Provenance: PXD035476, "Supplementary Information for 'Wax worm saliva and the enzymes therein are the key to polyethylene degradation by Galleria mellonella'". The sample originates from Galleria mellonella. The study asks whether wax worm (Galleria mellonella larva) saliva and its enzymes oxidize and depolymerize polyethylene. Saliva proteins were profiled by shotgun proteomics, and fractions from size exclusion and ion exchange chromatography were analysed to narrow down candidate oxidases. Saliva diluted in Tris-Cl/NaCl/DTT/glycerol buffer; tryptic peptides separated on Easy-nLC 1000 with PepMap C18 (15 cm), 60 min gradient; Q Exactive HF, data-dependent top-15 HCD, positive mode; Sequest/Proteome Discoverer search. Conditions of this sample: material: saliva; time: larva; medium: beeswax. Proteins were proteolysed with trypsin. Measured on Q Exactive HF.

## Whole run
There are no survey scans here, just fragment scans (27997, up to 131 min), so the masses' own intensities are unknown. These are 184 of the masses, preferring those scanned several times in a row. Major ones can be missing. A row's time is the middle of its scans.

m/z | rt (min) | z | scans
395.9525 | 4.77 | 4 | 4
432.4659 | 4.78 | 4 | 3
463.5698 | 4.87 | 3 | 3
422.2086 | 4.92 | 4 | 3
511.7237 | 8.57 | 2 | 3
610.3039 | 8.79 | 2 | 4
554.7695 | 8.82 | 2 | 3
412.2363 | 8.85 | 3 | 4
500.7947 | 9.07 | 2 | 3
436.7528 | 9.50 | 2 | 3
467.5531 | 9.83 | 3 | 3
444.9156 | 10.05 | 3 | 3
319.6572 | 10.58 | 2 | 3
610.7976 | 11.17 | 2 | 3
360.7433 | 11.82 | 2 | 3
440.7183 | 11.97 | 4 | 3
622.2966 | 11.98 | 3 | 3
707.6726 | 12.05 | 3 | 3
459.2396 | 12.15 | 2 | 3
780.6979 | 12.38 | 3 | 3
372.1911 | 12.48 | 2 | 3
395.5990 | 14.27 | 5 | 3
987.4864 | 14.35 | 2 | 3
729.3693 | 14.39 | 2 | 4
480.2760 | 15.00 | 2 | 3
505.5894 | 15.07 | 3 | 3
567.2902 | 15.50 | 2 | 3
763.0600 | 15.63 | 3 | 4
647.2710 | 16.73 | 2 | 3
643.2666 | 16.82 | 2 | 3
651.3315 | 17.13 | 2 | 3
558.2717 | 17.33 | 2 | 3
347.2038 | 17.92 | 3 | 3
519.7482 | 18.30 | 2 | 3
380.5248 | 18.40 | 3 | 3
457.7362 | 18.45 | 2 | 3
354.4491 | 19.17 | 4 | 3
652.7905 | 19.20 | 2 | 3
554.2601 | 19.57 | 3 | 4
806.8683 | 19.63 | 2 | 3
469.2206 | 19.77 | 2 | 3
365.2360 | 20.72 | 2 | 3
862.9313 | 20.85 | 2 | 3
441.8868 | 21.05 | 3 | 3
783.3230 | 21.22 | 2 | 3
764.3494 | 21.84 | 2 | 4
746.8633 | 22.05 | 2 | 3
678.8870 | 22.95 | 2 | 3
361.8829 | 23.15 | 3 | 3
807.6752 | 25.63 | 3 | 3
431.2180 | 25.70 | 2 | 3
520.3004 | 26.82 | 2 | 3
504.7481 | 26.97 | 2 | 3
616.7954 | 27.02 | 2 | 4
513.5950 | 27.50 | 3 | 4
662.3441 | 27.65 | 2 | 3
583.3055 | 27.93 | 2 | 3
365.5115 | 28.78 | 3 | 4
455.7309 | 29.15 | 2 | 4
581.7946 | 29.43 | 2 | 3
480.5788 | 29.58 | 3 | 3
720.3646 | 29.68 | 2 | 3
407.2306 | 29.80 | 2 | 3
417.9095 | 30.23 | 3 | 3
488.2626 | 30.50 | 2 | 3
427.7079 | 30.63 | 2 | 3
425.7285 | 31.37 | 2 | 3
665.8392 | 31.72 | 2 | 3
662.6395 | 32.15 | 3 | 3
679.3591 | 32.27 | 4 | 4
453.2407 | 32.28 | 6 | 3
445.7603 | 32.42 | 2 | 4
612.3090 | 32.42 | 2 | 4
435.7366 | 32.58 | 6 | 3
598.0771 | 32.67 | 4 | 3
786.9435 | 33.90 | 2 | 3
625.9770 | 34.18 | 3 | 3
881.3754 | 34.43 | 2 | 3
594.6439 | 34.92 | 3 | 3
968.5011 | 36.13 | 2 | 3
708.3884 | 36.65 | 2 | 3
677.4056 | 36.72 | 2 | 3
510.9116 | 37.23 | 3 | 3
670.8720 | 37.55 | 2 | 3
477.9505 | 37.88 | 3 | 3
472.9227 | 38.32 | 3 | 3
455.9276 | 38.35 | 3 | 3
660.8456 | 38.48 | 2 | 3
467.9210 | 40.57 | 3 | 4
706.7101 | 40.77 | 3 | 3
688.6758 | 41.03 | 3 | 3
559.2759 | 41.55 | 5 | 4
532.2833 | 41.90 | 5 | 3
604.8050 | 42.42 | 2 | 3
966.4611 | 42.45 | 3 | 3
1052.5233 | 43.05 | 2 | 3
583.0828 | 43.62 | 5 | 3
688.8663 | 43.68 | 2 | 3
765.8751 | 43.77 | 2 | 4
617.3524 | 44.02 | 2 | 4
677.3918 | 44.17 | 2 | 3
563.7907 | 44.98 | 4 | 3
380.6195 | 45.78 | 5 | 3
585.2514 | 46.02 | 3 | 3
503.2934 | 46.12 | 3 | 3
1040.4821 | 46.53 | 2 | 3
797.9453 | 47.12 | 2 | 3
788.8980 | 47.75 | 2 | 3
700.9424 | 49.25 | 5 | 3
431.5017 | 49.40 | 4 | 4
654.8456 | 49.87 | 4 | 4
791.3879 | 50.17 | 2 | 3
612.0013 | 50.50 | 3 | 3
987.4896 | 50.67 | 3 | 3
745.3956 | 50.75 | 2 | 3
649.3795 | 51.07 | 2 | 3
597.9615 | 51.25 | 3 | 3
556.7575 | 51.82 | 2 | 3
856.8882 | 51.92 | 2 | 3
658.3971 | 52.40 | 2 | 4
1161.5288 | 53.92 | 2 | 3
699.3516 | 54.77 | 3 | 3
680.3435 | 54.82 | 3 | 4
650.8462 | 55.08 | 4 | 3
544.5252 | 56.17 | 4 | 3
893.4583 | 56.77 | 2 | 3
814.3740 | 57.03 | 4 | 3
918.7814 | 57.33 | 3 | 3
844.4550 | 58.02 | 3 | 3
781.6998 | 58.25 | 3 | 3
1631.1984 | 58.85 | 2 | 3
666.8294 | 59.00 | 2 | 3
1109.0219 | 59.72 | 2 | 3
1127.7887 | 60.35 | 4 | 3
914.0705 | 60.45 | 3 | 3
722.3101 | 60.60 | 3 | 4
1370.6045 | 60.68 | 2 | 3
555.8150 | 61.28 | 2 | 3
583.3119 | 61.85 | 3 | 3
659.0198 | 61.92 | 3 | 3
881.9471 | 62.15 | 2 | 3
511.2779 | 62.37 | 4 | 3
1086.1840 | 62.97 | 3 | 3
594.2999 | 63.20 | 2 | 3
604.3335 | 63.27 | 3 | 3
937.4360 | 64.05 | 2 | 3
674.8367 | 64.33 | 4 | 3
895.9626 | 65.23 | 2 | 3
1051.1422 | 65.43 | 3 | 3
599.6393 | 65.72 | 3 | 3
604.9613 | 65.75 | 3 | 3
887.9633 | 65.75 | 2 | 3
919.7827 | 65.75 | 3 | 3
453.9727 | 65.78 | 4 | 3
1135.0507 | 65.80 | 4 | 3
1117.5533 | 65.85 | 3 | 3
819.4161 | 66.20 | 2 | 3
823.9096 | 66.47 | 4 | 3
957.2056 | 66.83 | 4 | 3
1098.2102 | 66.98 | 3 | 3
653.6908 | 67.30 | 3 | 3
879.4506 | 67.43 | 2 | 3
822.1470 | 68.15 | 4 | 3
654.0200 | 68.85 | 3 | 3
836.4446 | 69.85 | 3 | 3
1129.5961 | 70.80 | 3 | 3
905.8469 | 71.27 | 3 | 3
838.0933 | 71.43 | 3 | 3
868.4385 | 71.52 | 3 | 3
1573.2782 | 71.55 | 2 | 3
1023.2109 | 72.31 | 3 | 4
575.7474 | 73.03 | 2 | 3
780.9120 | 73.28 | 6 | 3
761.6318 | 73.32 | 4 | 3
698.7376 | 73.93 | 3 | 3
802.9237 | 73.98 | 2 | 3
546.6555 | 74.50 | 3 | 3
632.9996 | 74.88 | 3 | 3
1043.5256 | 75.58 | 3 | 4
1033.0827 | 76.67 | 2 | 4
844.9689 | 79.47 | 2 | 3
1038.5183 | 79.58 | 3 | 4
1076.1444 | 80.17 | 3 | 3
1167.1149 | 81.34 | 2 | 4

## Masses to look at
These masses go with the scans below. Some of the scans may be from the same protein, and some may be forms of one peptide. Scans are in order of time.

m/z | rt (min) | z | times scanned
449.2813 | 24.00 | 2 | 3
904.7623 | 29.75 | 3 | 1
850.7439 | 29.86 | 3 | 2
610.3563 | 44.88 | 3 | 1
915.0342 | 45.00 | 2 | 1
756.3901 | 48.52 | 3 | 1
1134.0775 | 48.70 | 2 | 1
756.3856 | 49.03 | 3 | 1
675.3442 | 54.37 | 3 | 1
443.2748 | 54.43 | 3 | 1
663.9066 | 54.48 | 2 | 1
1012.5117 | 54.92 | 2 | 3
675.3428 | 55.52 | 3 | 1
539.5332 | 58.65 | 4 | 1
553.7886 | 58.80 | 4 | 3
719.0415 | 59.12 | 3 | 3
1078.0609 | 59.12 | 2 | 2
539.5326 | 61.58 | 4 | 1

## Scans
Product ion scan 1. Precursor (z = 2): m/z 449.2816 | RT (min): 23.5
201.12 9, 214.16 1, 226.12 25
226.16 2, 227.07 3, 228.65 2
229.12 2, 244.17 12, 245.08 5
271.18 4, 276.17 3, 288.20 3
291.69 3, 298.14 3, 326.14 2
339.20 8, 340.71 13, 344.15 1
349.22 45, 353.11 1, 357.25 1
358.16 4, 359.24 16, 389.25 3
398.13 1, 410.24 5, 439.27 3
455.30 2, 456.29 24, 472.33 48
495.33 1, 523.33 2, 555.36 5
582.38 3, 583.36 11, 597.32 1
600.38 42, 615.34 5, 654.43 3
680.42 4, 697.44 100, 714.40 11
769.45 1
Putative peptide: TVPQIALR 99%
Assignments:
| m/z | ion |
|---|---|
| 288.20 | y2 +LR |
| 359.24 | y3 +A |
| 472.33 | y4 +I |
| 600.38 | y5 +Q |
| 697.44 | y6 +P |
| 349.22 | y6 2+ |
| 201.12 | b2 +TV |
| 271.18 | y2-NH3 |
| 455.30 | y4-NH3 |
| 583.36 | y5-NH3 |
| 680.42 | y6-NH3 |
| 340.71 | y6-NH3 2+ |
| 226.12 | PQ internal |
| 339.20 | PQI internal |
| 410.24 | PQIA internal |
| 523.33 | PQIAL internal |
Looks chimeric with: EDVVPALR, 2+, precursor 449.76. Ions: b2 245.08, b3 344.15, y4 456.29, y5 555.36, y6 654.43, y7 769.45

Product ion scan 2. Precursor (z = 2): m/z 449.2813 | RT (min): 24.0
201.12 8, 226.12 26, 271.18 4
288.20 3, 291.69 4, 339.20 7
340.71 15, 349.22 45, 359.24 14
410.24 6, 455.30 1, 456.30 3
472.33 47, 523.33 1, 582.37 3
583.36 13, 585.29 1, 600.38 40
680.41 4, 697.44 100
Same precursor as scan 1. Recurring here: scan 1's b2, y2, y3, y4, y5, y6 and y6 2+.
Putative peptide: TVPQIALR 99%
Assignments:
| m/z | ion |
|---|---|
| 288.20 | y2 +LR |
| 359.24 | y3 +A |
| 472.33 | y4 +I |
| 600.38 | y5 +Q |
| 697.44 | y6 +P |
| 349.22 | y6 2+ |
| 201.12 | b2 +TV |
| 271.18 | y2-NH3 |
| 455.30 | y4-NH3 |
| 583.36 | y5-NH3 |
| 680.41 | y6-NH3 |
| 340.71 | y6-NH3 2+ |
| 226.12 | PQ internal |
| 339.20 | PQI internal |
| 410.24 | PQIA internal |
| 523.33 | PQIAL internal |

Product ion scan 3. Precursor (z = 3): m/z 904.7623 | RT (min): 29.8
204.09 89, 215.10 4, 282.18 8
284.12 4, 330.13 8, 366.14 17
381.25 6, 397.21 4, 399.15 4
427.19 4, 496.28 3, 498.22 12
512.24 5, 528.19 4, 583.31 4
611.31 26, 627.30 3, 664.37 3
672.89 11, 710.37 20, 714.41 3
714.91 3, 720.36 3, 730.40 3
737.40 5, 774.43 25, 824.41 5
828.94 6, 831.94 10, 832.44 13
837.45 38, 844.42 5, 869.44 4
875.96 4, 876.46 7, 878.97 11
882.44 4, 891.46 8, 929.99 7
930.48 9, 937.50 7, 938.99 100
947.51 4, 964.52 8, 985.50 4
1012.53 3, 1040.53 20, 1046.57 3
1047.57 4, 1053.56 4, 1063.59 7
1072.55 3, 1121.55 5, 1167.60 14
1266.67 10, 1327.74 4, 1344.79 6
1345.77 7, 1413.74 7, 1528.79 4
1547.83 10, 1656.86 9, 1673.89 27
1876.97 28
Putative peptide: VDDPALVNIANKYNK, glycosylated (about 1038 Da of glycan, composition uncertain) 90%
Assignments:
| m/z | ion |
|---|---|
| 737.40 | y6 |
| 964.52 | y8 +NI |
| 1063.59 | y9 +V |
| 672.89 | y12 2+ +PAL |
| 730.40 | y13 2+ +D |
| 215.10 | b2 +VD |
| 330.13 | b3 +D |
| 427.19 | b4 +P |
| 498.22 | b5 +A |
| 611.31 | b6 +L |
| 710.37 | b7 +V |
| 824.41 | b8 +N |
| 937.50 | b9 +I |
| 1413.74 | b13 |
| 720.36 | y6-NH3 |
| 947.51 | y8-NH3 |
| 1046.57 | y9-NH3 |
| 1327.74 | y12-NH3 |
| 664.37 | y12-NH3 2+ |
| 583.31 | a6 |
| 204.09 | HexNAc |
| 366.14 | HexHexNAc |
| 528.19 | Hex2HexNAc |
| 837.45 | Y0 2+ |
| 938.99 | Y1 2+ |
| 1040.53 | Y2 2+ |
| 1121.55 | Y3 2+ |
| 1673.89 | Y0 |
| 1876.97 | Y1 |
| 282.18 | PAL internal |
| 284.12 | DPA internal |
| 381.25 | PALV internal |
| 397.21 | DPAL internal |
| 399.15 | DDPA internal |

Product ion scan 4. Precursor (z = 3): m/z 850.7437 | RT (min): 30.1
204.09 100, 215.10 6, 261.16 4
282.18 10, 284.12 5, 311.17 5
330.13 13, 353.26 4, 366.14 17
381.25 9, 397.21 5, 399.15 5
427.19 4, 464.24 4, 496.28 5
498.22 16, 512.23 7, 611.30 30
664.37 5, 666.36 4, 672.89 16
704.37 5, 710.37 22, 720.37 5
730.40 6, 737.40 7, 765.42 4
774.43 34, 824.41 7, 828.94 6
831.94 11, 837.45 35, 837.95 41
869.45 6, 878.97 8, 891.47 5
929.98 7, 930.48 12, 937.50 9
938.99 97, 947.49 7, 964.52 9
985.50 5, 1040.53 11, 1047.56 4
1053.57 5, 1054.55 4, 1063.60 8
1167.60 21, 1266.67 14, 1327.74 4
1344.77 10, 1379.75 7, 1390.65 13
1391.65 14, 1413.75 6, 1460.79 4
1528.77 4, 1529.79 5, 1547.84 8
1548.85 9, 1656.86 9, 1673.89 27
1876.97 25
Putative peptide: VDDPALVNIANKYNK, glycosylated (about 876 Da of glycan, composition uncertain) 90%
Assignments:
| m/z | ion |
|---|---|
| 261.16 | y2 +NK |
| 666.36 | y5 +NKY |
| 737.40 | y6 +A |
| 964.52 | y8 +NI |
| 1063.60 | y9 +V |
| 1344.77 | y12 +PAL |
| 672.89 | y12 2+ |
| 730.40 | y13 2+ +D |
| 215.10 | b2 +VD |
| 330.13 | b3 +D |
| 427.19 | b4 +P |
| 498.22 | b5 +A |
| 611.30 | b6 +L |
| 710.37 | b7 +V |
| 824.41 | b8 +N |
| 937.50 | b9 +I |
| 1413.75 | b13 |
| 720.37 | y6-NH3 |
| 947.49 | y8-NH3 |
| 1327.74 | y12-NH3 |
| 664.37 | y12-NH3 2+ |
| 204.09 | HexNAc |
| 366.14 | HexHexNAc |
| 837.45 | Y0 2+ |
| 938.99 | Y1 2+ |
| 1040.53 | Y2 2+ |
| 1673.89 | Y0 |
| 1876.97 | Y1 |
| 282.18 | PAL internal |
| 284.12 | DPA internal |
| 381.25 | PALV internal |
| 397.21 | DPAL internal |
| 399.15 | DDPA internal |
| 837.95 | Y0 2+ iso1 |

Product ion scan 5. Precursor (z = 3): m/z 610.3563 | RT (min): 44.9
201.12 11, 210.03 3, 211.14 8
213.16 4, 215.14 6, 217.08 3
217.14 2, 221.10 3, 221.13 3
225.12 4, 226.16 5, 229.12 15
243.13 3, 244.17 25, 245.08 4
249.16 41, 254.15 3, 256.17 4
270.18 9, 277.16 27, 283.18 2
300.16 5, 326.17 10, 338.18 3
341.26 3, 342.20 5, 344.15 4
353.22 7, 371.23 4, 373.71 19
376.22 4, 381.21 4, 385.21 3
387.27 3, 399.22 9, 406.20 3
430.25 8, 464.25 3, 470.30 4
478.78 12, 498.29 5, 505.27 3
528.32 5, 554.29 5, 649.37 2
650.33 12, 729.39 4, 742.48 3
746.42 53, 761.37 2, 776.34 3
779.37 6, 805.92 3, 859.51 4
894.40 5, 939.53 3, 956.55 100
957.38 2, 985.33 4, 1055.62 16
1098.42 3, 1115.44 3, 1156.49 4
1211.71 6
Putative peptide: YLVELGVVPIPK[Carbamidomethyl]STTR 90%
Assignments:
| m/z | ion |
|---|---|
| 464.25 | y4 |
| 649.37 | y5 +K[Carbamidomethyl] |
| 746.42 | y6 +P |
| 373.71 | y6 2+ |
| 859.51 | y7 +I |
| 956.55 | y8 +P |
| 478.78 | y8 2+ |
| 1055.62 | y9 +V |
| 528.32 | y9 2+ |
| 1211.71 | y11 +GV |
| 277.16 | b2 +YL |
| 376.22 | b3 +V |
| 505.27 | b4 +E |
| 729.39 | y6-NH3 |
| 939.53 | y8-NH3 |
| 249.16 | a2 |
| 201.12 | VE-CO internal |
| 211.14 | PI internal |
| 213.16 | LV internal |
| 215.14 | EL-CO internal |
| 225.12 | EL-H2O internal |
| 229.12 | VE internal |
| 243.13 | EL internal |
| 256.17 | GVV internal |
| 270.18 | LGV internal |
| 283.18 | PK[Carbamidomethyl] internal |
| 300.16 | ELG internal |
| 342.20 | LVE internal |
| 353.22 | GVVP internal |
| 399.22 | VELG internal |

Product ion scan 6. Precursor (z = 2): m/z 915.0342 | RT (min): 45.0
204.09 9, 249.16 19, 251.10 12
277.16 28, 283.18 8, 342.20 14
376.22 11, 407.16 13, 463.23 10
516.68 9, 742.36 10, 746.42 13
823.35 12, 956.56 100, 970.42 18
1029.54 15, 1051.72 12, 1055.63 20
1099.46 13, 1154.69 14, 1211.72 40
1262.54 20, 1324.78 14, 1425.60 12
The same neutral mass as scan 5, at another charge and at about the same time. The peaks in common include that scan's b2, b3, y6, y8, y9 and y11.
Putative peptide: YLVELGVVPIPK[Carbamidomethyl]STTR 70%
Assignments:
| m/z | ion |
|---|---|
| 746.42 | y6 |
| 956.56 | y8 +PI |
| 1055.63 | y9 +V |
| 1154.69 | y10 +V |
| 1211.72 | y11 +G |
| 1324.78 | y12 +L |
| 277.16 | b2 +YL |
| 376.22 | b3 +V |
| 249.16 | a2 |
| 283.18 | PK[Carbamidomethyl] internal |
| 342.20 | LVE internal |

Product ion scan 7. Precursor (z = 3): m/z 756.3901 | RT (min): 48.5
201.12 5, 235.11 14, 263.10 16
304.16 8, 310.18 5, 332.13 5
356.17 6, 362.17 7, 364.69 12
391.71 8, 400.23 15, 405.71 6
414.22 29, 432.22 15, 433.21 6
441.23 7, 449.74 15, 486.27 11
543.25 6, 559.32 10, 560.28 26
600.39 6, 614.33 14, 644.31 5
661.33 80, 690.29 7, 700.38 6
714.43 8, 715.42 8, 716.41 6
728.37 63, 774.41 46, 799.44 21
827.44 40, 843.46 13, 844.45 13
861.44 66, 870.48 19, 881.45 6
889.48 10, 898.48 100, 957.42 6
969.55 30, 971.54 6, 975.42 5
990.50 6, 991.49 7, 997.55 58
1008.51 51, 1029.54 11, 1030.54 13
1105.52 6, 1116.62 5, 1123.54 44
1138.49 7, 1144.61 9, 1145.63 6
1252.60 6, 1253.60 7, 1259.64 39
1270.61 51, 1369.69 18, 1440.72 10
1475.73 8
Putative peptide: SRIEQNVAVFDFSLTQQER 99%
Assignments:
| m/z | ion |
|---|---|
| 304.16 | y2 +ER |
| 432.22 | y3 +Q |
| 560.28 | y4 +Q |
| 661.33 | y5 +T |
| 774.41 | y6 +L |
| 861.44 | y7 +S |
| 1008.51 | y8 +F |
| 1123.54 | y9 +D |
| 1270.61 | y10 +F |
| 1369.69 | y11 +V |
| 1440.72 | y12 +A |
| 486.27 | b4 |
| 614.33 | b5 +Q |
| 728.37 | b6 +N |
| 364.69 | b6 2+ |
| 827.44 | b7 +V |
| 414.22 | b7 2+ |
| 898.48 | b8 +A |
| 449.74 | b8 2+ |
| 997.55 | b9 +V |
| 1144.61 | b10 +F |
| 1259.64 | b11 +D |
| 543.25 | y4-NH3 |
| 644.31 | y5-NH3 |
| 990.50 | y8-H2O |
| 991.49 | y8-NH3 |
| 1105.52 | y9-H2O |
| 1252.60 | y10-H2O |
| 356.17 | b6-NH3 2+ |
| 405.71 | b7-NH3 2+ |
| 881.45 | b8-NH3 |
| 441.23 | b8-NH3 2+ |
| 1475.73 | b13-H2O |
| 700.38 | a6 |
| 799.44 | a7 |
| 870.48 | a8 |
| 969.55 | a9 |
| 1116.62 | a10 |
| 201.12 | SL internal |
| 235.11 | FS internal |
| 263.10 | FD internal |
| 362.17 | VFD internal |
| 1253.60 | y10-H2O iso1 |
Looks chimeric with: M[Oxidation]LEHYPSTYVWENNVVIR, 3+, precursor 756.03. Ions: y5 600.39, y6 714.43, b8 975.42, y8 1029.54, b9 1138.49

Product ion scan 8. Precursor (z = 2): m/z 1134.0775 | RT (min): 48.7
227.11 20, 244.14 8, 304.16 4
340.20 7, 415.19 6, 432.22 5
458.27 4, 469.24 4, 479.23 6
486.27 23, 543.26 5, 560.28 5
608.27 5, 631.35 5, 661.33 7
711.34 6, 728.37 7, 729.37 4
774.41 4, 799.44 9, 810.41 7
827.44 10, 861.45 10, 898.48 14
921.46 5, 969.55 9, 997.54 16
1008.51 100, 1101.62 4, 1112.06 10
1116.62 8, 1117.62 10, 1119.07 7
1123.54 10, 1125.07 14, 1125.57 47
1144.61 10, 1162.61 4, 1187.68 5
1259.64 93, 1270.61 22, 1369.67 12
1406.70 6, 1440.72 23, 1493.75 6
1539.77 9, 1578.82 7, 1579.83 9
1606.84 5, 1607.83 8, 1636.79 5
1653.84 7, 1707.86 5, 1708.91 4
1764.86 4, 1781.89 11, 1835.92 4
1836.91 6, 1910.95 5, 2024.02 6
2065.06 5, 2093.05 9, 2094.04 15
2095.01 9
The same neutral mass as scan 7, in a different charge state and at about the same time. Recurring here: that scan's y5, y6, y7, y8, y9, y10, y11 and y12.
Putative peptide: SRIEQNVAVFDFSLTQQER 99%
Assignments:
| m/z | ion |
|---|---|
| 304.16 | y2 +ER |
| 432.22 | y3 +Q |
| 560.28 | y4 +Q |
| 661.33 | y5 +T |
| 774.41 | y6 +L |
| 861.45 | y7 +S |
| 1008.51 | y8 +F |
| 1123.54 | y9 +D |
| 1270.61 | y10 +F |
| 1369.67 | y11 +V |
| 1440.72 | y12 +A |
| 1539.77 | y13 +V |
| 1653.84 | y14 +N |
| 1781.89 | y15 +Q |
| 1910.95 | y16 +E |
| 2024.02 | y17 +I |
| 244.14 | b2 +SR |
| 486.27 | b4 +IE |
| 728.37 | b6 +QN |
| 827.44 | b7 +V |
| 898.48 | b8 +A |
| 997.54 | b9 +V |
| 1144.61 | b10 +F |
| 1259.64 | b11 +D |
| 1406.70 | b12 +F |
| 1493.75 | b13 +S |
| 1606.84 | b14 +L |
| 1707.86 | b15 +T |
| 1835.92 | b16 +Q |
| 2093.05 | b18 +QE |
| 415.19 | y3-NH3 |
| 543.26 | y4-NH3 |
| 1636.79 | y14-NH3 |
| 1764.86 | y15-NH3 |
| 227.11 | b2-NH3 |
| 340.20 | b3-NH3 |
| 469.24 | b4-NH3 |
| 711.34 | b6-NH3 |
| 810.41 | b7-NH3 |
| 458.27 | a4 |
| 799.44 | a7 |
| 969.55 | a9 |
| 1116.62 | a10 |
| 1125.07 | precursor-H2O 2+ |
| 1125.57 | precursor-NH3 2+ |
| 1117.62 | a10 iso1 |
| 1607.83 | b14 iso1 |
| 2094.04 | b18 iso1 |

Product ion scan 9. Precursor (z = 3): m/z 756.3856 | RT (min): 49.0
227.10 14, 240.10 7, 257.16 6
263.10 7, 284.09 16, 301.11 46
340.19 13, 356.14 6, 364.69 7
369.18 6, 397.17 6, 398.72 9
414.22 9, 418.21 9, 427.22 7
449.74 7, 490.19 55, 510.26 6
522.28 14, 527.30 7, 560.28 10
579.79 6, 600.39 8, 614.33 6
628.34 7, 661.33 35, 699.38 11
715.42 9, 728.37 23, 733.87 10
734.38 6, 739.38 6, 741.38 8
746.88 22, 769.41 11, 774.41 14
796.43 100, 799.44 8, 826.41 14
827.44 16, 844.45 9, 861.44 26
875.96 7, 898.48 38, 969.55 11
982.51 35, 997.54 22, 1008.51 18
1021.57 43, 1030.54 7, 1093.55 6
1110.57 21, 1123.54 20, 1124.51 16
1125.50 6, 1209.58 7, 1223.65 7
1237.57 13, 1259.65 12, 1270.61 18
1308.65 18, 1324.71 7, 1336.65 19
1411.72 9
The same neutral mass as scan 8, in a different charge state and at about the same time. Shared peaks include that scan's b11, y4, y5, y6, y7, y8, y9 and y10.
Putative peptide: SRIEQNVAVFDFSLTQQER 99%
Assignments:
| m/z | ion |
|---|---|
| 560.28 | y4 |
| 661.33 | y5 +T |
| 774.41 | y6 +L |
| 861.44 | y7 +S |
| 1008.51 | y8 +F |
| 1123.54 | y9 +D |
| 1270.61 | y10 +F |
| 614.33 | b5 |
| 728.37 | b6 +N |
| 364.69 | b6 2+ |
| 827.44 | b7 +V |
| 414.22 | b7 2+ |
| 898.48 | b8 +A |
| 449.74 | b8 2+ |
| 997.54 | b9 +V |
| 1259.65 | b11 +FD |
| 799.44 | a7 |
| 969.55 | a9 |
| 527.30 | RIEQ internal |

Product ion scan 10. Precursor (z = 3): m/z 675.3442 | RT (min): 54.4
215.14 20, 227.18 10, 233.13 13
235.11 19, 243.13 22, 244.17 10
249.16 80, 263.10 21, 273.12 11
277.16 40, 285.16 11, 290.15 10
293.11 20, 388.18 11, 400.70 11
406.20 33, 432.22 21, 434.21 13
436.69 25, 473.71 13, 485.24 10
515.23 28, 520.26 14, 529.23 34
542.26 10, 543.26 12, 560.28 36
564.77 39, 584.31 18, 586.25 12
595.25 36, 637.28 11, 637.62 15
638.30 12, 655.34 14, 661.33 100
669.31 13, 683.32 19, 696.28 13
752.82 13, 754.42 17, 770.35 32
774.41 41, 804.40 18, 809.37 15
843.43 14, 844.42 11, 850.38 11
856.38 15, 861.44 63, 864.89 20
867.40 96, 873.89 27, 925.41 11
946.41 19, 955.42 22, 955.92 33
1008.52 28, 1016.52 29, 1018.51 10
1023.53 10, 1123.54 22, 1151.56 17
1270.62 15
Against scan 9, this peptide measures about 243.12 Da lighter. The peaks in common include that scan's y4, y5, y6, y7, y8, y9 and y10. Shifted by that mass: that scan's b6 to 485.24 (b4 here), b7 to 584.31 (b5 here), b8 to 655.34 (b6 here), b9 to 754.42 (b7 here), b11 to 1016.52 (b9 here).
Putative peptide: IEQNVAVFDFSLTQQER 99%
Assignments:
| m/z | ion |
|---|---|
| 432.22 | y3 +QER |
| 560.28 | y4 +Q |
| 661.33 | y5 +T |
| 774.41 | y6 +L |
| 861.44 | y7 +S |
| 1008.52 | y8 +F |
| 1123.54 | y9 +D |
| 1270.62 | y10 +F |
| 243.13 | b2 +IE |
| 485.24 | b4 +QN |
| 584.31 | b5 +V |
| 655.34 | b6 +A |
| 754.42 | b7 +V |
| 1016.52 | b9 +FD |
| 543.26 | y4-NH3 |
| 843.43 | y7-H2O |
| 844.42 | y7-NH3 |
| 215.14 | a2 |
| 285.16 | NVA internal |

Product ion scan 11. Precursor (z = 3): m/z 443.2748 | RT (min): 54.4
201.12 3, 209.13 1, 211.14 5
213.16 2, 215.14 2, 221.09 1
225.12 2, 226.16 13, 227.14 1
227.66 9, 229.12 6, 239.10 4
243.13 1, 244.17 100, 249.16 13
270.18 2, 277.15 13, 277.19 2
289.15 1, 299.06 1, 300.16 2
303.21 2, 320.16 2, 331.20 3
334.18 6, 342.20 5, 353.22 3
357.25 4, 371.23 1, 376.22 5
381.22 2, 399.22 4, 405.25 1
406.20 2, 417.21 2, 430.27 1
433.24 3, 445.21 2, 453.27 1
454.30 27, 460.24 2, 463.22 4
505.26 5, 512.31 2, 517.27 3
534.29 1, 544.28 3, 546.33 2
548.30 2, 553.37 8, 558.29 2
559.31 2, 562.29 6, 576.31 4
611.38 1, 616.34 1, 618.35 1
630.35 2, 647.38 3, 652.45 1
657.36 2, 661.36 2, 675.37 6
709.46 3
Putative peptide: YLVELGVVPIPK with an M+1 precursor 99%
Assignments:
| m/z | ion |
|---|---|
| 244.17 | y2 +PK |
| 357.25 | y3 +I |
| 454.30 | y4 +P |
| 227.66 | y4 2+ |
| 553.37 | y5 +V |
| 277.19 | y5 2+ |
| 652.45 | y6 +V |
| 709.46 | y7 +G |
| 277.15 | b2 +YL |
| 376.22 | b3 +V |
| 505.26 | b4 +E |
| 618.35 | b5 +L |
| 675.37 | b6 +G |
| 226.16 | y2-H2O |
| 227.14 | y2-NH3 |
| 657.36 | b6-H2O |
| 249.16 | a2 |
| 647.38 | a6 |
| 201.12 | VE-CO internal |
| 211.14 | PI internal |
| 213.16 | LV internal |
| 215.14 | EL-CO internal |
| 225.12 | EL-H2O internal |
| 229.12 | VE internal |
| 243.13 | EL internal |
| 270.18 | LGV internal |
| 300.16 | ELG internal |
| 342.20 | LVE internal |
| 353.22 | GVVP internal |
| 399.22 | VELG internal |

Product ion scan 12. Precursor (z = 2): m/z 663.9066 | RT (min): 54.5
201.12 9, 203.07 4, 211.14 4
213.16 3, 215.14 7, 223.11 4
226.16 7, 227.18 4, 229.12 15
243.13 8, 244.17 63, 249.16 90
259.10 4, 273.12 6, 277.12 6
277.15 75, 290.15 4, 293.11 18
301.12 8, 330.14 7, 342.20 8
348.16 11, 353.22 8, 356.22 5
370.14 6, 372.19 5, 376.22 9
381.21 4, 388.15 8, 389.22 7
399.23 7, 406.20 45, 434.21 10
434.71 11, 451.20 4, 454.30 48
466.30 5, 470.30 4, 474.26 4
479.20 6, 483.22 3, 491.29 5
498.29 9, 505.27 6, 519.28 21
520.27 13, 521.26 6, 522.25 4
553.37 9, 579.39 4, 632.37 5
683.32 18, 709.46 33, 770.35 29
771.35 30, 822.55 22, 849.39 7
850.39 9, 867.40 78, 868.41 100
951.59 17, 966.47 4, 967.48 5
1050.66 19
Compared with scan 5, the neutral mass is about 502.25 Da lighter. The peaks in common include scan 5's b2, b3 and b4. Shifted by that mass: scan 5's y6 to 244.17 (y2 here), y8 to 454.30 (y4 here), y9 to 553.37 (y5 here), y11 to 709.46 (y7 here).
Putative peptide: YLVELGVVPIPK 99%
Assignments:
| m/z | ion |
|---|---|
| 244.17 | y2 +PK |
| 454.30 | y4 +PI |
| 553.37 | y5 +V |
| 709.46 | y7 +GV |
| 822.55 | y8 +L |
| 951.59 | y9 +E |
| 1050.66 | y10 +V |
| 277.15 | b2 +YL |
| 376.22 | b3 +V |
| 505.27 | b4 +E |
| 226.16 | y2-H2O |
| 249.16 | a2 |
| 342.20 | LVE internal |
| 353.22 | GVVP internal |
| 399.23 | VELG internal |

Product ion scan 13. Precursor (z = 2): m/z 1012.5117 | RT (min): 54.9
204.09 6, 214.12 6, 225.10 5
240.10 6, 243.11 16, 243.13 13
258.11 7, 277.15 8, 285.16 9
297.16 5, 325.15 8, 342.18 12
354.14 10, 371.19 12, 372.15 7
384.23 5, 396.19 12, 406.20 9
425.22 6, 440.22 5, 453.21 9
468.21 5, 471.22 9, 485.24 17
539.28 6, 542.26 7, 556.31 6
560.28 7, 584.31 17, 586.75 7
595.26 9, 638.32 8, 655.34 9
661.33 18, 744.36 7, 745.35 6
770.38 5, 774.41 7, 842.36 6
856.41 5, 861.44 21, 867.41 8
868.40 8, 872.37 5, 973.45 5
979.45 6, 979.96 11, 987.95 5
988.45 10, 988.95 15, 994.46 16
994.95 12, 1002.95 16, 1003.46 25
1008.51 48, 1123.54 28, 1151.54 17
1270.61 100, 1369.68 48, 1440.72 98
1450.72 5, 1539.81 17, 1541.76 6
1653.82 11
Same neutral mass as scan 10, in a different charge state. Shared peaks include that scan's b6, y4, y5, y6, y7, y8, y9 and y10.
Putative peptide: IEQNVAVFDFSLTQQER 99%
Assignments:
| m/z | ion |
|---|---|
| 560.28 | y4 |
| 661.33 | y5 +T |
| 774.41 | y6 +L |
| 861.44 | y7 +S |
| 1008.51 | y8 +F |
| 1123.54 | y9 +D |
| 1270.61 | y10 +F |
| 1369.68 | y11 +V |
| 1440.72 | y12 +A |
| 1653.82 | y14 +NV |
| 243.13 | b2 +IE |
| 371.19 | b3 +Q |
| 485.24 | b4 +N |
| 584.31 | b5 +V |
| 655.34 | b6 +A |
| 468.21 | b4-NH3 |
| 638.32 | b6-NH3 |
| 556.31 | a5 |
| 214.12 | NV internal |
| 240.10 | EQ-H2O internal |
| 243.11 | QN internal |
| 258.11 | EQ internal |
| 285.16 | NVA internal |
| 342.18 | QNV internal |
| 354.14 | EQN-H2O internal |
| 372.15 | EQN internal |
| 384.23 | NVAV internal |
| 471.22 | EQNV internal |

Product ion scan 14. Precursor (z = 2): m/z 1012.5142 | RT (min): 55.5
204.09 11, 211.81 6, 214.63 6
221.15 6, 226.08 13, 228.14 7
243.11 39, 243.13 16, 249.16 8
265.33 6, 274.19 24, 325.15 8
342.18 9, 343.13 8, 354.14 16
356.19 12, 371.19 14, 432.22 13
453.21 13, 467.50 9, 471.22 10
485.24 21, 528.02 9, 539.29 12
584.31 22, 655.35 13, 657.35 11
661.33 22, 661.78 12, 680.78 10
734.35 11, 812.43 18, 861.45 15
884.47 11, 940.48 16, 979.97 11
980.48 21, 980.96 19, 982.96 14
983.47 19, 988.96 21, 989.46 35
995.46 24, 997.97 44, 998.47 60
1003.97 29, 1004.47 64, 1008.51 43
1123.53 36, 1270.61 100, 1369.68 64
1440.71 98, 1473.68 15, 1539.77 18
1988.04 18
The same neutral mass as scan 10, in a different charge state. The peaks in common include scan 10's b5, b6, y3, y5, y7, y8, y9 and y10.
Putative peptide: IEQNVAVFDFSLTQQER 99%
Assignments:
| m/z | ion |
|---|---|
| 432.22 | y3 +QER |
| 661.33 | y5 +TQ |
| 861.45 | y7 +SL |
| 1008.51 | y8 +F |
| 1123.53 | y9 +D |
| 1270.61 | y10 +F |
| 1369.68 | y11 +V |
| 1440.71 | y12 +A |
| 1539.77 | y13 +V |
| 243.13 | b2 +IE |
| 371.19 | b3 +Q |
| 485.24 | b4 +N |
| 584.31 | b5 +V |
| 655.35 | b6 +A |
| 243.11 | QN internal |
| 342.18 | QNV internal |
| 471.22 | EQNV internal |

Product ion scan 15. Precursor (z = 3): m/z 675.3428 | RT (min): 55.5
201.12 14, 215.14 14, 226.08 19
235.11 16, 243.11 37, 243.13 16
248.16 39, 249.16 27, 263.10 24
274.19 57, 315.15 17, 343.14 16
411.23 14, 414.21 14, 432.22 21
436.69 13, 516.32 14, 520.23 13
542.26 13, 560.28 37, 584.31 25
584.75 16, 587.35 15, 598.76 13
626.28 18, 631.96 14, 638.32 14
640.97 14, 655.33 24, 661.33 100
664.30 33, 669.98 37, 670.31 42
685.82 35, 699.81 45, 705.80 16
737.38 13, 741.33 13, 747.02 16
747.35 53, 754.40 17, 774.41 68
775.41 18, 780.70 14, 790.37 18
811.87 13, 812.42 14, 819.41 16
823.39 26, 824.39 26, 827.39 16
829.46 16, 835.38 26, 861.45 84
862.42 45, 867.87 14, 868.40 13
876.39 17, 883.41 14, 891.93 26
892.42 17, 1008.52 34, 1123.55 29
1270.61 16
The same neutral mass as scan 13, in a different charge state. Recurring here: that scan's b2, b5, y4, y5, y6, y7, y8 and y10.
Putative peptide: IEQNVAVFDFSLTQQER 99%
Assignments:
| m/z | ion |
|---|---|
| 432.22 | y3 +QER |
| 560.28 | y4 +Q |
| 661.33 | y5 +T |
| 774.41 | y6 +L |
| 861.45 | y7 +S |
| 1008.52 | y8 +F |
| 1270.61 | y10 +FD |
| 243.13 | b2 +IE |
| 584.31 | b5 +QNV |
| 754.40 | b7 +AV |
| 414.21 | y3-H2O |
| 638.32 | b6-NH3 |
| 737.38 | b7-NH3 |
| 215.14 | a2 |

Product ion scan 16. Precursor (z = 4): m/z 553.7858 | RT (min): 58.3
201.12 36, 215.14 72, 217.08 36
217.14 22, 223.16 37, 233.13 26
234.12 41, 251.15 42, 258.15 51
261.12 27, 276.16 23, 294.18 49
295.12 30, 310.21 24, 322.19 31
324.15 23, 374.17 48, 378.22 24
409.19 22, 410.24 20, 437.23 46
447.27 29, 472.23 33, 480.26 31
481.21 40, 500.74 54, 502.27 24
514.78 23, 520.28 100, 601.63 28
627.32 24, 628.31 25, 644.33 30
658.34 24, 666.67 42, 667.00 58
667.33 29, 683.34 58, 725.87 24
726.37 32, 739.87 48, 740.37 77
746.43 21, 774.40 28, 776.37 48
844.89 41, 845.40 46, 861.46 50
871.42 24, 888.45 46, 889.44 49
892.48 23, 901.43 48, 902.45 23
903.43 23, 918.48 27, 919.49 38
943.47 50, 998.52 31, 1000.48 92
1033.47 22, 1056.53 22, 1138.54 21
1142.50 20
Putative peptide: unidentified

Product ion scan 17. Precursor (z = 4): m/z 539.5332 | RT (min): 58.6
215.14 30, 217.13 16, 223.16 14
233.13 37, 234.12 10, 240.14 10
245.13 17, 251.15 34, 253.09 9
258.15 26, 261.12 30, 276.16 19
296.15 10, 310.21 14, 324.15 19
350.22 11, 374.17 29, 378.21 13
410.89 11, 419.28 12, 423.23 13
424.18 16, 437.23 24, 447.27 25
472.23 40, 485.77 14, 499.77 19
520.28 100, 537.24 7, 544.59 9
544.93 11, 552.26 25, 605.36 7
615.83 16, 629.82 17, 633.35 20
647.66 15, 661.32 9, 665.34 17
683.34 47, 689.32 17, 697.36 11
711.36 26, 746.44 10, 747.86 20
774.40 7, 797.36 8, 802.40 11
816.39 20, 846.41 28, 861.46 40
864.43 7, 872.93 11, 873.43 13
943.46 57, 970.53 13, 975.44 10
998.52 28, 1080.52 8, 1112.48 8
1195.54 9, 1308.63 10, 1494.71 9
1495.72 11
Putative peptide: TIPVLHWIDHPYYPFEK 99%
Assignments:
| m/z | ion |
|---|---|
| 276.16 | y2 +EK |
| 423.23 | y3 +F |
| 520.28 | y4 +P |
| 683.34 | y5 +Y |
| 846.41 | y6 +Y |
| 943.46 | y7 +P |
| 472.23 | y7 2+ |
| 1080.52 | y8 +H |
| 1195.54 | y9 +D |
| 1308.63 | y10 +I |
| 1494.71 | y11 +W |
| 747.86 | y11 2+ |
| 816.39 | y12 2+ +H |
| 544.59 | y12 3+ |
| 872.93 | y13 2+ +L |
| 647.66 | y15 3+ +PV |
| 215.14 | b2 +TI |
| 258.15 | y2-H2O |
| 665.34 | y5-H2O |
| 217.13 | PF-CO internal |
| 223.16 | LH-CO internal |
| 233.13 | PY-CO internal |
| 245.13 | PF internal |
| 251.15 | LH internal |
| 253.09 | DH internal |
| 261.12 | PY internal |
| 296.15 | HW-CO internal |
| 310.21 | IPV internal |
| 324.15 | HW internal |
| 350.22 | VLH internal |
| 374.17 | PFE internal |
| 424.18 | PYY internal |
| 437.23 | LHW internal |
| 447.27 | PVLH internal |
| 537.24 | YPFE internal |
| 552.26 | HWID internal |
| 633.35 | PVLHW internal |
| 746.44 | PVLHWI internal |
| 797.36 | PYYPFE internal |
| 544.93 | y12 3+ iso1 |
| 873.43 | y13 2+ iso1 |
| 1495.72 | y11 iso1 |

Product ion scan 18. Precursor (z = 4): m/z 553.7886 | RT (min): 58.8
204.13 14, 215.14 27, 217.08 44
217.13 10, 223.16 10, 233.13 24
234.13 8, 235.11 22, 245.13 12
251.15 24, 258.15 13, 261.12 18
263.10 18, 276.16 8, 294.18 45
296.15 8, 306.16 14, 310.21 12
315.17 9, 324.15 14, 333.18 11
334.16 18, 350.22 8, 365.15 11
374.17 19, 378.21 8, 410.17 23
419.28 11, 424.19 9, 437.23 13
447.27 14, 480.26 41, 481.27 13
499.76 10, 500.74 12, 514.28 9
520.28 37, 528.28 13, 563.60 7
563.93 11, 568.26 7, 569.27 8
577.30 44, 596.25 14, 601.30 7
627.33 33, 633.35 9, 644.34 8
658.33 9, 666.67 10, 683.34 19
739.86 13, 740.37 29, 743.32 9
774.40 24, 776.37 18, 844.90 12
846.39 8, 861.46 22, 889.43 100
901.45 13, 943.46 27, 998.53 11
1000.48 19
Against scan 17, the neutral mass is about 57.02 Da heavier. Recurring here: that scan's b2. Moved by the same mass, divided by the ion's charge: that scan's y2 to 333.18, y4 to 577.30, y5 to 740.37, y7 to 1000.48, y7 2+ to 500.74.
Putative peptide: TIPVLHWIDHPYYPFEK[Carbamidomethyl] 50% / TIPVLHWIDHPYYPFE[Carbamidomethyl]K 20%
Assignments under the best match:
| m/z | ion |
|---|---|
| 204.13 | y1 +K[Carbamidomethyl] |
| 333.18 | y2 +E |
| 577.30 | y4 +PF |
| 740.37 | y5 +Y |
| 1000.48 | y7 +PY |
| 500.74 | y7 2+ |
| 569.27 | y8 2+ +H |
| 683.34 | y10 2+ +ID |
| 776.37 | y11 2+ +W |
| 844.90 | y12 2+ +H |
| 563.60 | y12 3+ |
| 901.45 | y13 2+ +L |
| 601.30 | y13 3+ |
| 666.67 | y15 3+ +PV |
| 215.14 | b2 +TI |
| 627.33 | b15 3+ |
| 315.17 | y2-H2O |
| 294.18 | b3-H2O |
| 310.21 | IPV internal |
| 350.22 | VLH internal |
| 374.17 | PFE internal |
| 424.19 | PYY internal |
| 437.23 | LHW internal |
| 447.27 | PVLH internal |
| 633.35 | PVLHW internal |
| 563.93 | y12 3+ iso1 |

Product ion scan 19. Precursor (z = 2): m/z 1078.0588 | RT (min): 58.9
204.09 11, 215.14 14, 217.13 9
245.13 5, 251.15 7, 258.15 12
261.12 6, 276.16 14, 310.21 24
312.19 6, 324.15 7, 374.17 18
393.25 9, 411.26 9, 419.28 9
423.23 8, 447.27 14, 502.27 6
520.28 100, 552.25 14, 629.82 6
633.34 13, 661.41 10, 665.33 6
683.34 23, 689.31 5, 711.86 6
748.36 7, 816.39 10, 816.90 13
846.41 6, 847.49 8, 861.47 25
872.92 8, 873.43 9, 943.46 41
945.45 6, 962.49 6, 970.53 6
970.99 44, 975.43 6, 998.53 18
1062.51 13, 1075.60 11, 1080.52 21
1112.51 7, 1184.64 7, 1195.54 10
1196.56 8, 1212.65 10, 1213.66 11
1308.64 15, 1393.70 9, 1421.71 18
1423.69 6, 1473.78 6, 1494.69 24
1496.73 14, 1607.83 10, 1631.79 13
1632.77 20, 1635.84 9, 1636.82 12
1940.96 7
The same neutral mass as scan 17, at another charge and at about the same time. Shared peaks include that scan's y6, y7, y8, y9, y10, y11, y12 2+ and y13 2+.
Putative peptide: TIPVLHWIDHPYYPFEK 99%
Assignments:
| m/z | ion |
|---|---|
| 276.16 | y2 +EK |
| 423.23 | y3 +F |
| 520.28 | y4 +P |
| 683.34 | y5 +Y |
| 846.41 | y6 +Y |
| 943.46 | y7 +P |
| 1080.52 | y8 +H |
| 1195.54 | y9 +D |
| 1308.64 | y10 +I |
| 1494.69 | y11 +W |
| 1631.79 | y12 +H |
| 816.39 | y12 2+ |
| 872.92 | y13 2+ +L |
| 1940.96 | y15 +PV |
| 970.99 | y15 2+ |
| 215.14 | b2 +TI |
| 312.19 | b3 +P |
| 411.26 | b4 +V |
| 661.41 | b6 +LH |
| 847.49 | b7 +W |
| 1075.60 | b9 +ID |
| 1212.65 | b10 +H |
| 1635.84 | b13 +PYY |
| 258.15 | y2-H2O |
| 502.27 | y4-H2O |
| 665.33 | y5-H2O |
| 1062.51 | y8-H2O |
| 962.49 | y15-NH3 2+ |
| 393.25 | b4-H2O |
| 1607.83 | a13 |
| 217.13 | PF-CO internal |
| 245.13 | PF internal |
| 251.15 | LH internal |
| 261.12 | PY internal |
| 310.21 | IPV internal |
| 324.15 | HW internal |
| 374.17 | PFE internal |
| 447.27 | PVLH internal |
| 816.90 | y12 2+ iso1 |
| 873.43 | y13 2+ iso1 |
| 1213.66 | b10 iso1 |

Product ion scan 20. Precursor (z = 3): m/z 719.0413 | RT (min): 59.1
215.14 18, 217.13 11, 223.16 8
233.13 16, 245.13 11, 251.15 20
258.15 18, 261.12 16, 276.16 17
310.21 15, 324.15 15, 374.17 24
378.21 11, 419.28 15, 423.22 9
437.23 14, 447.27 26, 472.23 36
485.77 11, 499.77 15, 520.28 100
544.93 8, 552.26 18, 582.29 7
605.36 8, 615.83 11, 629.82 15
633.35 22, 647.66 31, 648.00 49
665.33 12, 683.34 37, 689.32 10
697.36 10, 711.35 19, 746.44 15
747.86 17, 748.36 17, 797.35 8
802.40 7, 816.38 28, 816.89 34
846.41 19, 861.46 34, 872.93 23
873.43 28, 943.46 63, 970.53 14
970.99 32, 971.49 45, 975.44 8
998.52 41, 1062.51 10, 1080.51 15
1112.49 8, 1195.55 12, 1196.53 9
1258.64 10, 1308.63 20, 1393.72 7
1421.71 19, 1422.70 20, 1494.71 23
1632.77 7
Same neutral mass as scan 19, in a different charge state and at about the same time. The peaks in common include that scan's y7, y8, y9, y10, y11, y12 2+, y13 2+ and y15 2+.
Putative peptide: TIPVLHWIDHPYYPFEK 99%
Assignments:
| m/z | ion |
|---|---|
| 276.16 | y2 +EK |
| 423.22 | y3 +F |
| 520.28 | y4 +P |
| 683.34 | y5 +Y |
| 846.41 | y6 +Y |
| 943.46 | y7 +P |
| 472.23 | y7 2+ |
| 1080.51 | y8 +H |
| 1195.55 | y9 +D |
| 1308.63 | y10 +I |
| 1494.71 | y11 +W |
| 747.86 | y11 2+ |
| 816.38 | y12 2+ +H |
| 872.93 | y13 2+ +L |
| 970.99 | y15 2+ +PV |
| 647.66 | y15 3+ |
| 215.14 | b2 +TI |
| 258.15 | y2-H2O |
| 665.33 | y5-H2O |
| 1062.51 | y8-H2O |
| 310.21 | IPV internal |
| 374.17 | PFE internal |
| 437.23 | LHW internal |
| 447.27 | PVLH internal |
| 552.26 | HWID internal |
| 633.35 | PVLHW internal |
| 746.44 | PVLHWI internal |
| 797.35 | PYYPFE internal |
| 648.00 | y15 3+ iso1 |
| 748.36 | y11 2+ iso1 |
| 816.89 | y12 2+ iso1 |
| 873.43 | y13 2+ iso1 |
| 971.49 | y15 2+ iso1 |

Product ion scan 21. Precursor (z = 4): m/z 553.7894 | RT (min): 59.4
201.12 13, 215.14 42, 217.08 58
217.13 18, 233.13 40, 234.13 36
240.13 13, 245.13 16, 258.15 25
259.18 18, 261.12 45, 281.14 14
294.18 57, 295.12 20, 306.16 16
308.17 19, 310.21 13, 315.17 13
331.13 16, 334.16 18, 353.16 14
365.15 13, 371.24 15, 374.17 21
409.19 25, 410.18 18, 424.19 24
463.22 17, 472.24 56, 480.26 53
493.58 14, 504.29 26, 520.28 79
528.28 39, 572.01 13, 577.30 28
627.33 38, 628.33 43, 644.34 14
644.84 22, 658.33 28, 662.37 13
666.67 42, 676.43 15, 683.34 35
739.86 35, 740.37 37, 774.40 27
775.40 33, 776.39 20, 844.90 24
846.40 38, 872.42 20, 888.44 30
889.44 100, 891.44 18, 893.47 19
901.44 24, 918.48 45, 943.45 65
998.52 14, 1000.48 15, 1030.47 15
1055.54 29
Putative peptide: TIPVLH[Carbamidomethyl]WIDHPYYPFEK 15% / TIPVLHWIDH[Carbamidomethyl]PYYPFEK 15% / TIPVLHWID[Carbamidomethyl]HPYYPFEK 10%
Assignments under the best match:
| m/z | ion |
|---|---|
| 520.28 | y4 |
| 683.34 | y5 +Y |
| 846.40 | y6 +Y |
| 943.45 | y7 +P |
| 472.24 | y7 2+ |
| 844.90 | y12 2+ |
| 901.44 | y13 2+ +L |
| 666.67 | y15 3+ +PV |
| 215.14 | b2 +TI |
| 258.15 | y2-H2O |
| 463.22 | y7-H2O 2+ |
| 294.18 | b3-H2O |
| 310.21 | IPV internal |
| 374.17 | PFE internal |
| 424.19 | PYY internal |
| 504.29 | PVLH[Carbamidomethyl] internal |

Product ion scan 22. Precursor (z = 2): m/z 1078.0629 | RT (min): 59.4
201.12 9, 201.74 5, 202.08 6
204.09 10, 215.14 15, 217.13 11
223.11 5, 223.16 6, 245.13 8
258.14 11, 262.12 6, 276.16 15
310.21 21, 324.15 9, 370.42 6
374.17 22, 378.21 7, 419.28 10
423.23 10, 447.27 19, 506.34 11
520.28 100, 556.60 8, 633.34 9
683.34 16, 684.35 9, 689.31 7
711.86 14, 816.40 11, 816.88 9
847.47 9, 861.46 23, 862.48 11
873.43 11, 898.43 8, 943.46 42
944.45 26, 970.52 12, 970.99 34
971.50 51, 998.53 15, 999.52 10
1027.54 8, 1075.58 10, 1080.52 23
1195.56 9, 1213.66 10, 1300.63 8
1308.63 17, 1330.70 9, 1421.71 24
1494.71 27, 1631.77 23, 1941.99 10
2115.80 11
The same neutral mass as scan 17, at another charge. Shared peaks include that scan's y4, y5, y7, y8, y9, y10, y11 and y12 2+.
Putative peptide: TIPVLHWIDHPYYPFEK 99%
Assignments:
| m/z | ion |
|---|---|
| 276.16 | y2 +EK |
| 423.23 | y3 +F |
| 520.28 | y4 +P |
| 683.34 | y5 +Y |
| 943.46 | y7 +PY |
| 1080.52 | y8 +H |
| 1195.56 | y9 +D |
| 1308.63 | y10 +I |
| 1494.71 | y11 +W |
| 1631.77 | y12 +H |
| 816.40 | y12 2+ |
| 970.99 | y15 2+ +PVL |
| 1027.54 | y16 2+ +I |
| 215.14 | b2 +TI |
| 847.47 | b7 |
| 1075.58 | b9 +ID |
| 258.14 | y2-H2O |
| 506.34 | b5-H2O |
| 217.13 | PF-CO internal |
| 245.13 | PF internal |
| 310.21 | IPV internal |
| 324.15 | HW internal |
| 374.17 | PFE internal |
| 447.27 | PVLH internal |
| 971.50 | y15 2+ iso1 |

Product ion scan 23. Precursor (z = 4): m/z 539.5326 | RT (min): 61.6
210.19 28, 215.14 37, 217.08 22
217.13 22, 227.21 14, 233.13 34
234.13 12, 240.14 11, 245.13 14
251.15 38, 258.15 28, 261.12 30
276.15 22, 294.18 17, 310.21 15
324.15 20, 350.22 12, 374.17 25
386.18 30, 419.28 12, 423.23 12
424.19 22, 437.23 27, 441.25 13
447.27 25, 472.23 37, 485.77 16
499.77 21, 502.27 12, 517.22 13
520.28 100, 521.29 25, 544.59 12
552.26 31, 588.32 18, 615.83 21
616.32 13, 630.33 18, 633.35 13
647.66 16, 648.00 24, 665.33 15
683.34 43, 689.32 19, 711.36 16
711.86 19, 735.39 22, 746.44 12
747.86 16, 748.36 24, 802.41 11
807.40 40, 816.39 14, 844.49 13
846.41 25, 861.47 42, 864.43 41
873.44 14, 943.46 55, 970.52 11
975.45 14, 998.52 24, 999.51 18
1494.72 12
The same neutral mass as scan 20, in a different charge state, but 2 min later. Shared peaks include scan 20's y5, y6, y7, y7 2+, y11, y11 2+, y12 2+ and y15 3+.
Putative peptide: TIPVLHWIDHPYYPFEK 99%
Assignments:
| m/z | ion |
|---|---|
| 276.15 | y2 +EK |
| 423.23 | y3 +F |
| 520.28 | y4 +P |
| 683.34 | y5 +Y |
| 846.41 | y6 +Y |
| 943.46 | y7 +P |
| 472.23 | y7 2+ |
| 1494.72 | y11 |
| 747.86 | y11 2+ |
| 816.39 | y12 2+ +H |
| 544.59 | y12 3+ |
| 647.66 | y15 3+ +PVL |
| 215.14 | b2 +TI |
| 258.15 | y2-H2O |
| 502.27 | y4-H2O |
| 665.33 | y5-H2O |
| 864.43 | y13-NH3 2+ |
| 294.18 | b3-H2O |
| 310.21 | IPV internal |
| 350.22 | VLH internal |
| 374.17 | PFE internal |
| 424.19 | PYY internal |
| 437.23 | LHW internal |
| 447.27 | PVLH internal |
| 552.26 | HWID internal |
| 633.35 | PVLHW internal |
| 746.44 | PVLHWI internal |
| 648.00 | y15 3+ iso1 |
| 748.36 | y11 2+ iso1 |

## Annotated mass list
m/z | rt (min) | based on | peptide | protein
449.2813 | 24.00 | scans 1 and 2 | TVPQIALR | Aldo-keto reductase AKR2E4-like (A0ABM3N0R4)
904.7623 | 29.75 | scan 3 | VDDPALVNIANKYNK plus an N-glycan near 1038 Da; its composition is open | Aldo-keto reductase AKR2E4-like (A0ABM3N0R4)
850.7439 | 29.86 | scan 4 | VDDPALVNIANKYNK, glycosylated (about 876 Da of glycan, composition uncertain) | Aldo-keto reductase AKR2E4-like (A0ABM3N0R4)
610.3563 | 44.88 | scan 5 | YLVELGVVPIPK[Carbamidomethyl]STTR | Aldo-keto reductase AKR2E4-like (A0ABM3N0R4)
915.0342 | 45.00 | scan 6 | YLVELGVVPIPK[Carbamidomethyl]STTR (uncertain) | Aldo-keto reductase AKR2E4-like (A0ABM3N0R4), if the peptide is right
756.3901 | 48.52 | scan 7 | SRIEQNVAVFDFSLTQQER | Aldo-keto reductase AKR2E4-like (A0ABM3N0R4)
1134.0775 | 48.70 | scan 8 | SRIEQNVAVFDFSLTQQER | Aldo-keto reductase AKR2E4-like (A0ABM3N0R4)
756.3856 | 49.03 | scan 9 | SRIEQNVAVFDFSLTQQER | Aldo-keto reductase AKR2E4-like (A0ABM3N0R4)
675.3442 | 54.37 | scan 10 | IEQNVAVFDFSLTQQER | Aldo-keto reductase AKR2E4-like (A0ABM3N0R4)
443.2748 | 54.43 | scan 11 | YLVELGVVPIPK with an M+1 precursor | Aldo-keto reductase AKR2E4-like (A0ABM3N0R4)
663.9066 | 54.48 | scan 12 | YLVELGVVPIPK | Aldo-keto reductase AKR2E4-like (A0ABM3N0R4)
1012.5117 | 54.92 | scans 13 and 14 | IEQNVAVFDFSLTQQER | Aldo-keto reductase AKR2E4-like (A0ABM3N0R4)
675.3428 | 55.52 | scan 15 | IEQNVAVFDFSLTQQER | Aldo-keto reductase AKR2E4-like (A0ABM3N0R4)
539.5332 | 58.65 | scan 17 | TIPVLHWIDHPYYPFEK | Aldo-keto reductase AKR2E4-like (A0ABM3N0R4)
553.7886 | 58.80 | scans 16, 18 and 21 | TIPVLHWIDHPYYPFEK[Carbamidomethyl] (uncertain) | Aldo-keto reductase AKR2E4-like (A0ABM3N0R4), if the peptide is right
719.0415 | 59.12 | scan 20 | TIPVLHWIDHPYYPFEK | Aldo-keto reductase AKR2E4-like (A0ABM3N0R4)
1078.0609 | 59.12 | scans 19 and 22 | TIPVLHWIDHPYYPFEK | Aldo-keto reductase AKR2E4-like (A0ABM3N0R4)
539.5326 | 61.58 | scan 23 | TIPVLHWIDHPYYPFEK | Aldo-keto reductase AKR2E4-like (A0ABM3N0R4)

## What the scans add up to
- Scans 1, 2, 3, 4, 5, 7, 8, 9, 10, 11, 12, 13, 14, 15, 17, 19, 20, 22 and 23: 7 peptides of Aldo-keto reductase AKR2E4-like (LOC113514035, A0ABM3N0R4). These scans cover residues 250-307 and 319-335 of its 338 residues. Scans 6, 18 and 21 may belong here too.